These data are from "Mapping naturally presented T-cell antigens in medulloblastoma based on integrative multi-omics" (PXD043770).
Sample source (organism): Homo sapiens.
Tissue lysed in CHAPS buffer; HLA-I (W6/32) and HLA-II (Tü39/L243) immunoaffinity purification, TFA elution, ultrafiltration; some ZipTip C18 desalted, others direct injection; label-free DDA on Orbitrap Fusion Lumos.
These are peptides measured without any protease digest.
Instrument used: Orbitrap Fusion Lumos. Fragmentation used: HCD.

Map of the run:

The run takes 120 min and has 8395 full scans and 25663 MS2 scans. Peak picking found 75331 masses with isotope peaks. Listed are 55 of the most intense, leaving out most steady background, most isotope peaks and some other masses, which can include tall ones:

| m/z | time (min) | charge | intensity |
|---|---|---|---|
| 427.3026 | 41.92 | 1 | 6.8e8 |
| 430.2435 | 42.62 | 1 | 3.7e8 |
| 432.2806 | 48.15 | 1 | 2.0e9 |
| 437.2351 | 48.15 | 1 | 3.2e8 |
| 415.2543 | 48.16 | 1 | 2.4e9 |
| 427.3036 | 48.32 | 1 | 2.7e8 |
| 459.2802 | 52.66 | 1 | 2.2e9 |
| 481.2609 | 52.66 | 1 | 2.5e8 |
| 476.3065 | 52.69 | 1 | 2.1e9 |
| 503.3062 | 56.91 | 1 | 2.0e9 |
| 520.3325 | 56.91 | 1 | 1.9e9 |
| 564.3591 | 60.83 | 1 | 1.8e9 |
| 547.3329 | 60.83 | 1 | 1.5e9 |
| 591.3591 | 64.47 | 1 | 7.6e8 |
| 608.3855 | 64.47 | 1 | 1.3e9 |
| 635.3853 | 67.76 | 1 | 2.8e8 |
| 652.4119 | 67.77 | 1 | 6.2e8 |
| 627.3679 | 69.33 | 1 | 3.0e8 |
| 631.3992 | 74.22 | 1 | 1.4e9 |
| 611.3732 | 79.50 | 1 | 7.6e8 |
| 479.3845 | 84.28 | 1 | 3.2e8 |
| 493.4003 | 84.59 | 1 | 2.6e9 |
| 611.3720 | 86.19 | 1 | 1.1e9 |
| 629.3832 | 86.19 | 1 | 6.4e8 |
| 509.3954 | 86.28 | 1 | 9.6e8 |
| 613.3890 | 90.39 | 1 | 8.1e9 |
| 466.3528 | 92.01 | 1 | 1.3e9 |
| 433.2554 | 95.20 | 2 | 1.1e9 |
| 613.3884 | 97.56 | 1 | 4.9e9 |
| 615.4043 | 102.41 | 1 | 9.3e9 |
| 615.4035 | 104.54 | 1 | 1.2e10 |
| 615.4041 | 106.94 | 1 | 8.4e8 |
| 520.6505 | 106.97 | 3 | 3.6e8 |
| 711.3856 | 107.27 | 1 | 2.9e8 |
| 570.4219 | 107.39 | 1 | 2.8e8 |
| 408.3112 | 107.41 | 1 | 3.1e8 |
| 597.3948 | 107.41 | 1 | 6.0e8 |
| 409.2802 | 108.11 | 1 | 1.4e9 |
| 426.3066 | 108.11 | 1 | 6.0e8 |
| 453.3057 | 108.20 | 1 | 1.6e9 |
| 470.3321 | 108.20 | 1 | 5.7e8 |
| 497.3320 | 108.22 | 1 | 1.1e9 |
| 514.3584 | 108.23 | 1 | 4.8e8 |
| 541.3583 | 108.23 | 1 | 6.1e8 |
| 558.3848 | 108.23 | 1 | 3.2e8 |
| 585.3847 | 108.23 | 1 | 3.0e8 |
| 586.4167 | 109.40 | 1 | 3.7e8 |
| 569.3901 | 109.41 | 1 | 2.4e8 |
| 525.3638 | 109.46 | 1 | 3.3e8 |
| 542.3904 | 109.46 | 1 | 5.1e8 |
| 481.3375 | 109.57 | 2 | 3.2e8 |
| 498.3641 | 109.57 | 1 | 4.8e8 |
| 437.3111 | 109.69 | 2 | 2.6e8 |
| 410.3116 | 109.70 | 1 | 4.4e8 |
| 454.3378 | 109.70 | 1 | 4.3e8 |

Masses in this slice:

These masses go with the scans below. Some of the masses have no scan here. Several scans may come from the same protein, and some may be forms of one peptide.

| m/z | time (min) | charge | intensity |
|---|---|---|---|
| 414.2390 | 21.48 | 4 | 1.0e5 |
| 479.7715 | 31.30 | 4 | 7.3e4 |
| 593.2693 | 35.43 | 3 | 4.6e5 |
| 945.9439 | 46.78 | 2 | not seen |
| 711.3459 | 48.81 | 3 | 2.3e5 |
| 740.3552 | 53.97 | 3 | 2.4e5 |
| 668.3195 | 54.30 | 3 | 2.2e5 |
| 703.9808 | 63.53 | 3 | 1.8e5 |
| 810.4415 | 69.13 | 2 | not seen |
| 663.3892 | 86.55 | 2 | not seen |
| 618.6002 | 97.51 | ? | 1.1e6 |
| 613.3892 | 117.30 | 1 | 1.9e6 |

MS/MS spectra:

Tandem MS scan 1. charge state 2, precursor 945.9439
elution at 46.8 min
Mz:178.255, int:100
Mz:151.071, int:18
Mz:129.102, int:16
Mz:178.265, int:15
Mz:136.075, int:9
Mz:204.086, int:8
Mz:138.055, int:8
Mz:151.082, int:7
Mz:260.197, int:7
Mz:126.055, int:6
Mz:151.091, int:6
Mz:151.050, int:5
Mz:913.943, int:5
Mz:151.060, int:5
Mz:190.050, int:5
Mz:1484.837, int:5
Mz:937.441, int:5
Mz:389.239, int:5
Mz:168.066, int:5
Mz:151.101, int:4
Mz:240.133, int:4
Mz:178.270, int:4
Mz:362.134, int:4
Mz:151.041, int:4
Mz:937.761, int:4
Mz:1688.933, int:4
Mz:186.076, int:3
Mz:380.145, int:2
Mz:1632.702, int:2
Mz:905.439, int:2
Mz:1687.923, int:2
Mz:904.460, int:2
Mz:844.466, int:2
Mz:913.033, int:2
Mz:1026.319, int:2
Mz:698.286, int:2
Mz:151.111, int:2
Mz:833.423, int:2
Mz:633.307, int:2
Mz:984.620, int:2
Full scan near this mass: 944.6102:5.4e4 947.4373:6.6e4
Fragment assignments:
260.197: y2 +KL
389.239: y3 +E
633.307: y5 +ED
833.423: y7 +TV
904.460: y8 +A
380.145: b3 +ESY
362.134: b3-H2O
913.943: parent-CH4SO++
136.075: Y immonium
Peptide matches:
1) ESYAFNM[Oxidation]KATVEDEKL: 0.90
From: Heat shock cognate 71 kDa protein (HSPA8, P11142)

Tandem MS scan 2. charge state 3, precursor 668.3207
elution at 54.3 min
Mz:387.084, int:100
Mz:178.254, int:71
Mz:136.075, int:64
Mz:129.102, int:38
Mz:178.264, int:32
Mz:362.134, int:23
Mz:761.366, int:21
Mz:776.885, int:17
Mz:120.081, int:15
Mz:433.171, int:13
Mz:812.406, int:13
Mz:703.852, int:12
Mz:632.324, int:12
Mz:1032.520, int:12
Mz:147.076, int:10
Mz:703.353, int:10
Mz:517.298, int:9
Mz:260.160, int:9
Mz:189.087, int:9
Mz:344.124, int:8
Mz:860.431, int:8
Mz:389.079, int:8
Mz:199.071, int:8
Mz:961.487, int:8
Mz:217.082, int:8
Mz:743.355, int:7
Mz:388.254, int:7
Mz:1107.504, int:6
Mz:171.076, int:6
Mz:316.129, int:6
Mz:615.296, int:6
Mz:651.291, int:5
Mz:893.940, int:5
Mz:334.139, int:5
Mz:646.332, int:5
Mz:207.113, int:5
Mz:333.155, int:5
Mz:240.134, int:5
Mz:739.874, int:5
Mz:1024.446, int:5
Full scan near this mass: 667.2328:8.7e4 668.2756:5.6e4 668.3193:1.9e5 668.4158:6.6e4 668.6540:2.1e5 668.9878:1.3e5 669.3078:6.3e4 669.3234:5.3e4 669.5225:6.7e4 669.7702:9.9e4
Fragment assignments:
147.076: y1 +Q
260.160: y2 +L
388.254: y3 +K
517.298: y4 +E
632.324: y5 +D
761.366: y6 +E
860.431: y7 +V
961.487: y8 +T
1032.520: y9 +A
646.332: y11++ +MK
703.353: y12++ +N
776.885: y13++ +F
812.406: y14++ +A
893.940: y15++ +Y
217.082: b2 +ES
615.296: y5-NH3
743.355: y6-H2O
199.071: b2-H2O
362.134: b3-H2O
433.171: b4-H2O
1024.446: b9-H2O
189.087: a2
333.155: internal AFN
120.081: F immonium
136.075: Y immonium
703.852: y12++ isotope
Peptide matches:
1) ESYAFNMKATVEDEKLQ: 0.99
From: Heat shock cognate 71 kDa protein (HSPA8, P11142)

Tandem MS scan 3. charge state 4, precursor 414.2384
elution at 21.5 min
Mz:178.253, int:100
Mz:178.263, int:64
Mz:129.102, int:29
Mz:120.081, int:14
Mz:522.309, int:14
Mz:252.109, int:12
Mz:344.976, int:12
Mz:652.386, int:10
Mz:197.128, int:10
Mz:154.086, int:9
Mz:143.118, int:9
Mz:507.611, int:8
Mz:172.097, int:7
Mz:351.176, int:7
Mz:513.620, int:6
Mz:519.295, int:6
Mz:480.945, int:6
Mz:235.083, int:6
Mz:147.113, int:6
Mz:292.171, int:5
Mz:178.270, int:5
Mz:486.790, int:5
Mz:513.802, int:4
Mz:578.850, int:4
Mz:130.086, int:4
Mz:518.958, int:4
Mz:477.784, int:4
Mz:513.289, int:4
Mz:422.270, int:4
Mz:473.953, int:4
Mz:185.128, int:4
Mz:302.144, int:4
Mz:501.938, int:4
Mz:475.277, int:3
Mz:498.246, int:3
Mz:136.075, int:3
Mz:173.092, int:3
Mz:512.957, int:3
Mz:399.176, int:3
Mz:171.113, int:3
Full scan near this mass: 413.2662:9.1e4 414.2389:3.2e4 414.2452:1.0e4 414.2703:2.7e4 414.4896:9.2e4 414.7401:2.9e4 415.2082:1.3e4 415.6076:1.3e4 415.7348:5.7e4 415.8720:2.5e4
Fragment assignments:
147.113: y1 +K
422.270: y6++
486.790: y7++ +E
522.309: y8++ +A
578.850: y9++ +I
652.386: y10++ +F
480.945: y11+++ +H
518.958: y12+++ +N
351.176: b3 +VNH
498.246: b4 +F
129.102: y1-H2O
130.086: y1-NH3
477.784: y7-H2O++
399.176: internal NHF
120.081: F immonium
519.295: y12+++ isotope
Peptide matches:
1) VNHFIAEFKRKHK: 0.99
From: Heat shock cognate 71 kDa protein (HSPA8, P11142)

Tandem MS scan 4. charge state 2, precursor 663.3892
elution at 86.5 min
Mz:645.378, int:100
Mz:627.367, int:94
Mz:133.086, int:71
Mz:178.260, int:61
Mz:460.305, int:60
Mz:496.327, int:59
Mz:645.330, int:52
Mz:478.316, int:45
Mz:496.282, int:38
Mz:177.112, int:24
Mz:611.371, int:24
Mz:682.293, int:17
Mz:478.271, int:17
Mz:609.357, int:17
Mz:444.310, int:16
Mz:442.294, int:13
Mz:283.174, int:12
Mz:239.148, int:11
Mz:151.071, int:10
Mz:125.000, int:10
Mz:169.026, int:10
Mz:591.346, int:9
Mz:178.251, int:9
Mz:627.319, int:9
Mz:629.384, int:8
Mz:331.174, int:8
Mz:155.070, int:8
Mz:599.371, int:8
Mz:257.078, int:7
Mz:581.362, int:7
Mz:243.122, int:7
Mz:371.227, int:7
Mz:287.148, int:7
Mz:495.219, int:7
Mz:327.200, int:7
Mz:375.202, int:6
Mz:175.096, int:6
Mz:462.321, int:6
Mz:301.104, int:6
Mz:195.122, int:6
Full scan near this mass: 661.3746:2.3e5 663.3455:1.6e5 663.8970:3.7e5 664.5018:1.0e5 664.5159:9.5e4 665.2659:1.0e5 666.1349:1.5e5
Fragment assignments: -
Peptide matches: no peptide assigned

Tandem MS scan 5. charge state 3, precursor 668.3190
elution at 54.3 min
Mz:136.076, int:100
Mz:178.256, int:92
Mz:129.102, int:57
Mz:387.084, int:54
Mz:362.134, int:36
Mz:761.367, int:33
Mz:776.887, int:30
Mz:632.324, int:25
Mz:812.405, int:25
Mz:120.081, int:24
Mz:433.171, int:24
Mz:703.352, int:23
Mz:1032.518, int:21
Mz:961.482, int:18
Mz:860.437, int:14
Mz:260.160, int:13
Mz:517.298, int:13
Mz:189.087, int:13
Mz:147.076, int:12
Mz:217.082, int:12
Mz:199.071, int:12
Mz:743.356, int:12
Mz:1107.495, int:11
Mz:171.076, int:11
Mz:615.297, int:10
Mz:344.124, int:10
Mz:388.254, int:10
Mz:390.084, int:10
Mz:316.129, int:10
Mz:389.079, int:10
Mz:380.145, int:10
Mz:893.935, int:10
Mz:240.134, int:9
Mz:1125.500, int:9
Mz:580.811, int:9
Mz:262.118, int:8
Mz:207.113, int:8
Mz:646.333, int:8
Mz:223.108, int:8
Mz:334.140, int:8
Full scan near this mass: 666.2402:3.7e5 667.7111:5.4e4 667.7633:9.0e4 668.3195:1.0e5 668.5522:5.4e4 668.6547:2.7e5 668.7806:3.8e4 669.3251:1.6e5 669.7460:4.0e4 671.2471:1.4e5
The same precursor as scan 2 and at about the same time. Recurring here: that scan's y7, y8, y9, y11++, y12++, y13++, y14++ and y15++.
Fragment assignments:
147.076: y1 +Q
260.160: y2 +L
388.254: y3 +K
517.298: y4 +E
632.324: y5 +D
761.367: y6 +E
860.437: y7 +V
961.482: y8 +T
1032.518: y9 +A
580.811: y10++ +K
646.333: y11++ +M
703.352: y12++ +N
776.887: y13++ +F
812.405: y14++ +A
893.935: y15++ +Y
217.082: b2 +ES
380.145: b3 +Y
615.297: y5-NH3
743.356: y6-H2O
199.071: b2-H2O
362.134: b3-H2O
433.171: b4-H2O
1125.500: b10-H2O
189.087: a2
262.118: internal FN
120.081: F immonium
136.076: Y immonium
Peptide matches:
1) ESYAFNMKATVEDEKLQ: 0.99
From: Heat shock cognate 71 kDa protein (HSPA8, P11142)

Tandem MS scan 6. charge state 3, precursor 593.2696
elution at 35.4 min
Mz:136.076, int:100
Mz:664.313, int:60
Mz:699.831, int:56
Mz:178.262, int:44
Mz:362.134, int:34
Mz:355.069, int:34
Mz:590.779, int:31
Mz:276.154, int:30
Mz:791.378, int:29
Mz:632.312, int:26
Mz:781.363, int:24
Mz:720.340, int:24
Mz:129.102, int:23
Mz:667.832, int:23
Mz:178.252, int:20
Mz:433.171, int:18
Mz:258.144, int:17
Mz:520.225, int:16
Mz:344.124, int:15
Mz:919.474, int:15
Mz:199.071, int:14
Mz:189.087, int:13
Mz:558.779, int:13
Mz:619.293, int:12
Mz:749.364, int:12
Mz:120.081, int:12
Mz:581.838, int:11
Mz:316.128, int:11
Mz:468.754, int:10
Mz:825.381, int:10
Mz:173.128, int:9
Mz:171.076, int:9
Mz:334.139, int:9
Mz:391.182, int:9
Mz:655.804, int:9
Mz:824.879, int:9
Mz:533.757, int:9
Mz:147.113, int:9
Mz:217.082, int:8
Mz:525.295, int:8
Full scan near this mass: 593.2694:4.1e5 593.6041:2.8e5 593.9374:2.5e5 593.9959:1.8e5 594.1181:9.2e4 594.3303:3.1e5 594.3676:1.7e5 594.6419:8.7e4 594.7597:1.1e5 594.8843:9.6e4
Relative to scan 1, the neutral mass is about 113.09 Da lighter. Moved by the same mass: scan 1's y2 to 147.113 (y1 here), y3 to 276.154 (y2 here), y5 to 520.225 (y4 here), y7 to 720.340 (y6 here), y8 to 791.378 (y7 here).
Fragment assignments:
147.113: y1 +K
276.154: y2 +E
391.182: y3 +D
520.225: y4 +E
619.293: y5 +V
720.340: y6 +T
791.378: y7 +A
919.474: y8 +K
533.757: y9++ +M[Oxidation]
590.779: y10++ +N
664.313: y11++ +F
699.831: y12++ +A
781.363: y13++ +Y
824.879: y14++ +S
217.082: b2 +ES
129.102: y1-H2O
258.144: y2-H2O
558.779: y10-CH4SO++
632.312: y11-CH4SO++
655.804: y11-NH3++
667.832: y12-CH4SO++
749.364: y13-CH4SO++
199.071: b2-H2O
362.134: b3-H2O
433.171: b4-H2O
189.087: a2
120.081: F immonium
136.076: Y immonium
825.381: y14++ isotope
Peptide matches:
1) ESYAFNM[Oxidation]KATVEDEK: 0.99
From: Heat shock cognate 71 kDa protein (HSPA8, P11142)

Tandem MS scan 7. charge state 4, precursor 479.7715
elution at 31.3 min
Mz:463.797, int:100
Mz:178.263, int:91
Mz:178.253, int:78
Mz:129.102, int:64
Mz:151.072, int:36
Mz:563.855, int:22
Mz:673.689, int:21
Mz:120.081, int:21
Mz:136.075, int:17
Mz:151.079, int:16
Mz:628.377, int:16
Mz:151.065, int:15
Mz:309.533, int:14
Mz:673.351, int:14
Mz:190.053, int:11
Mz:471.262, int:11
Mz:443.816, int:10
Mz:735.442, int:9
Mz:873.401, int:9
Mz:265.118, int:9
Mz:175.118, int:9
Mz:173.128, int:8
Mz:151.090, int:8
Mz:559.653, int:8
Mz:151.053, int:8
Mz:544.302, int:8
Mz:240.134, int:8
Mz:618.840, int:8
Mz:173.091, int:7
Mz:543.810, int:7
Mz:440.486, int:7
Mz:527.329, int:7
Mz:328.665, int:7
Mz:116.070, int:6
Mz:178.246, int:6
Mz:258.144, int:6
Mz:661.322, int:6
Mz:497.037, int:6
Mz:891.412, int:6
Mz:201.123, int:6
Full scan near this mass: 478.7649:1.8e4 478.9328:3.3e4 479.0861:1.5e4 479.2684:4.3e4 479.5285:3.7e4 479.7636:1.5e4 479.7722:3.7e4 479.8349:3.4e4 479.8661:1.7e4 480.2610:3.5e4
Fragment assignments:
175.118: y1 +R
463.797: y7++
309.533: y7+++
563.855: y9++ +TV
628.377: y10++ +E
735.442: y12++ +TL
190.053: b1 +[Acetyl]-M[Oxidation]
661.322: b5
891.412: b7 +ET
873.401: b7-H2O
527.329: internal LERK
Peptide matches:
1) [Acetyl]-M[Oxidation]EKTLETVPLERKKR: 0.99
From: Heterogeneous nuclear ribonucleoproteins A2/B1 (HNRNPA2B1, P22626)

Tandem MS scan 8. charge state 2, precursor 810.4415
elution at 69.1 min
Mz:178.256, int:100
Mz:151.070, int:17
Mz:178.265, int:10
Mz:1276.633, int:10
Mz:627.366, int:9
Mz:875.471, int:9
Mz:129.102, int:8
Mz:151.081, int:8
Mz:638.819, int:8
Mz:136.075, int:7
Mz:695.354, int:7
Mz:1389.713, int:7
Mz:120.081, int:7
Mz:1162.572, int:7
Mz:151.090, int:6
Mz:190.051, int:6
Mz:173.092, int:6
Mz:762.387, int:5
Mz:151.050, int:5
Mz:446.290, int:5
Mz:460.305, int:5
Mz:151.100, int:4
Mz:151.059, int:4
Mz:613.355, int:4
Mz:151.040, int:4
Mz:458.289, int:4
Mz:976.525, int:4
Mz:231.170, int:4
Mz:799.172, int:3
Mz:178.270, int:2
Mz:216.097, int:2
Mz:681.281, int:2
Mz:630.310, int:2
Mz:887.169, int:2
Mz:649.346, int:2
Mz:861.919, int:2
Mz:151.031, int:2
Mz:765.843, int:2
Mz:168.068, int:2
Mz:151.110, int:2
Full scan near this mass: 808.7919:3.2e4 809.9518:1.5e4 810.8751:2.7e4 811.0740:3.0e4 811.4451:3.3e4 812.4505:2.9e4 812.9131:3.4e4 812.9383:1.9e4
Fragment assignments:
231.170: y2 +VL
458.289: y4 +NL
216.097: b2 +SQ
762.387: b6
875.471: b7 +L
976.525: b8 +T
1162.572: b10 +AD
1276.633: b11 +N
638.819: b11++
1389.713: b12 +L
695.354: b12++
630.310: b11-NH3++
136.075: Y immonium
Peptide matches:
1) SQNRIYLTADNLVL: 0.99
From: Prohibitin-2 (PHB2, Q99623)

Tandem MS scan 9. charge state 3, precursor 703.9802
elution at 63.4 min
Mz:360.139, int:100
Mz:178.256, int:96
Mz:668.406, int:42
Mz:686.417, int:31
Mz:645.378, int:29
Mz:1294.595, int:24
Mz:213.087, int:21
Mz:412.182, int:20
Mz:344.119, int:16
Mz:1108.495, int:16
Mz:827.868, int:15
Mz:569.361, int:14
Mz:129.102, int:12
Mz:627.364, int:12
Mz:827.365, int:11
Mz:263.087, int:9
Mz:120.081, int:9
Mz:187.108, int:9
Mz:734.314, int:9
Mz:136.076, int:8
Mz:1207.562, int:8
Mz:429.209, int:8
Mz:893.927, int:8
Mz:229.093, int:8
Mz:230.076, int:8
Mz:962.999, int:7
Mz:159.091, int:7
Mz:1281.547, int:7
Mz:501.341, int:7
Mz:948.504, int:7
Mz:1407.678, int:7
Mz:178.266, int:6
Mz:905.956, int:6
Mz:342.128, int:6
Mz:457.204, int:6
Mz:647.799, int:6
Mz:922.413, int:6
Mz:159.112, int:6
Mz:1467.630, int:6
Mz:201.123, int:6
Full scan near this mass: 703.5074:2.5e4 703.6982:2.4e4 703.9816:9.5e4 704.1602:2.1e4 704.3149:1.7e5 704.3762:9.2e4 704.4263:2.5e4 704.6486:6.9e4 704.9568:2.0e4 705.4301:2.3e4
Fragment assignments:
263.087: y2 +DE
360.139: y3 +P
1281.547: y11
1467.630: y12 +W
734.314: y12++
827.365: y14++ +SV
229.093: b3 +GGN
344.119: b4 +D
457.204: b5 +L
342.128: y3-H2O
429.209: a5
136.076: Y immonium
159.091: W immonium
827.868: y14++ isotope
Peptide matches:
1) GGNDLSVWDYAHQHGIPDE: 0.90
From: Cathepsin Z (CTSZ, Q9UBR2)

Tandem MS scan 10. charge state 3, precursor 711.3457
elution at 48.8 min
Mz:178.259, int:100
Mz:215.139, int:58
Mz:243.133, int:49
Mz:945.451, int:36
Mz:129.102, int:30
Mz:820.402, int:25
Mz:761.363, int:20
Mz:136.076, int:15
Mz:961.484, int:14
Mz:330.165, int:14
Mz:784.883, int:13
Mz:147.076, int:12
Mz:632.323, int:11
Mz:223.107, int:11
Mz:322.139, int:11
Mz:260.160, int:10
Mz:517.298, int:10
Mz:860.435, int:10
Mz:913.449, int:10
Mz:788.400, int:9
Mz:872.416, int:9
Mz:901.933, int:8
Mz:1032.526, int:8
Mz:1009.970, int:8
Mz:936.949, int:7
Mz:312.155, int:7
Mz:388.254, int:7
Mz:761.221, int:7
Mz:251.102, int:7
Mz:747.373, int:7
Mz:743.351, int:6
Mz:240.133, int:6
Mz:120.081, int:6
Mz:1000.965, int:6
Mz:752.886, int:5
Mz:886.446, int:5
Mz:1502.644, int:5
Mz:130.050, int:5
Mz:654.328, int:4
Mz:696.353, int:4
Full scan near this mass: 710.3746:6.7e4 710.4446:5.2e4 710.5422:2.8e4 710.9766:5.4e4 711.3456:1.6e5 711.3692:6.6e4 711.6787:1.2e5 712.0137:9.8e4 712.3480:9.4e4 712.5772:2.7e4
Compared with scan 2, the neutral mass is about 129.07 Da heavier. Recurring here: that scan's y2, y3, y4, y5, y6, y7, y8 and y9.
Fragment assignments:
147.076: y1 +Q
260.160: y2 +L
388.254: y3 +K
517.298: y4 +E
632.323: y5 +D
761.363: y6 +E
860.435: y7 +V
961.484: y8 +T
1032.526: y9 +A
654.328: y11++ +M[Oxidation]K
784.883: y13++ +FN
820.402: y14++ +A
901.933: y15++ +Y
945.451: y16++ +S
1009.970: y17++ +E
243.133: b2 +LE
330.165: b3 +S
130.050: y1-NH3
743.351: y6-H2O
752.886: y13-CH4SO++
788.400: y14-CH4SO++
913.449: y16-CH4SO++
1000.965: y17-H2O++
312.155: b3-H2O
215.139: a2
223.107: internal SY-CO
251.102: internal SY
322.139: internal SYA
120.081: F immonium
136.076: Y immonium
Peptide matches:
1) LESYAFNM[Oxidation]KATVEDEKLQ: 0.99
From: Heat shock cognate 71 kDa protein (HSPA8, P11142)

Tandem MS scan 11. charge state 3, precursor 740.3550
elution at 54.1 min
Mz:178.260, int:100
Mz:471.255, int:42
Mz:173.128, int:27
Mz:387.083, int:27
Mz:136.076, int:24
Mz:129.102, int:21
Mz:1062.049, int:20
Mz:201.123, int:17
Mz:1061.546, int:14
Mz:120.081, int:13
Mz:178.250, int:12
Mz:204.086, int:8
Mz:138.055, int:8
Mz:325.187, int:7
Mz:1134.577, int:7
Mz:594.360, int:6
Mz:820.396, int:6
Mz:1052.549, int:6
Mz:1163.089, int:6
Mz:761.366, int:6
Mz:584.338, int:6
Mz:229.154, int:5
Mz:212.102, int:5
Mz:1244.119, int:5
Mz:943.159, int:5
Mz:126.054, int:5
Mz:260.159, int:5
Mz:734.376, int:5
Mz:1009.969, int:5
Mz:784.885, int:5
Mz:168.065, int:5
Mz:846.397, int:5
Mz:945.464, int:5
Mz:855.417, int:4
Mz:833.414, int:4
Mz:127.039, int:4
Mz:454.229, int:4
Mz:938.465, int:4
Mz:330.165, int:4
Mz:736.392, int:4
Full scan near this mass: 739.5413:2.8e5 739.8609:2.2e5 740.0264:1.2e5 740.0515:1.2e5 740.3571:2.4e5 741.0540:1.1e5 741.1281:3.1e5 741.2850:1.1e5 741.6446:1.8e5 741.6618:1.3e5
Against scan 10, the neutral mass is about 87.03 Da heavier. The peaks in common include scan 10's y2, y6, y13++, y14++ and y17++. Moved by the same mass: scan 10's b2 to 330.165 (b3 here).
Fragment assignments:
260.159: y2 +LQ
761.366: y6
784.885: y13++
820.396: y14++ +A
1009.969: y17++ +ESY
201.123: b2 +SL
330.165: b3 +E
173.128: a2
120.081: F immonium
136.076: Y immonium
Peptide matches:
1) SLESYAFNM[Oxidation]KATVEDEKLQ: 0.90
From: Heat shock cognate 71 kDa protein (HSPA8, P11142)

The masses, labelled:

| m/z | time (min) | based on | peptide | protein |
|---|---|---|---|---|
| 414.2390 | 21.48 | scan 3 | VNHFIAEFKRKHK | HSPA8 |
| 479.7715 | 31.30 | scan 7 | [Acetyl]-M[Oxidation]EKTLETVPLERKKR | HNRNPA2B1 |
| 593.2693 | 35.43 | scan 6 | ESYAFNM[Oxidation]KATVEDEK | HSPA8 |
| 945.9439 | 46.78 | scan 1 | ESYAFNM[Oxidation]KATVEDEKL | HSPA8 |
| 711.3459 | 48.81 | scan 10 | LESYAFNM[Oxidation]KATVEDEKLQ | HSPA8 |
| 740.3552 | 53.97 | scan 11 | SLESYAFNM[Oxidation]KATVEDEKLQ | HSPA8 |
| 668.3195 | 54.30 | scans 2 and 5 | ESYAFNMKATVEDEKLQ | HSPA8 |
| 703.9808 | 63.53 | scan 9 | GGNDLSVWDYAHQHGIPDE | CTSZ |
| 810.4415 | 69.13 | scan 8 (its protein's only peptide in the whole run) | SQNRIYLTADNLVL | PHB2 (rests on one peptide) |
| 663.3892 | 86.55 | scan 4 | no label | - |
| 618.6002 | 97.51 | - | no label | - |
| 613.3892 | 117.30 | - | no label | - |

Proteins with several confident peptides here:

- Scans 1, 2, 3, 5, 6, 10 and 11: 6 peptides of Heat shock cognate 71 kDa protein (HSPA8, P11142). These scans cover residues 238-250 and 541-559 of its 646 residues.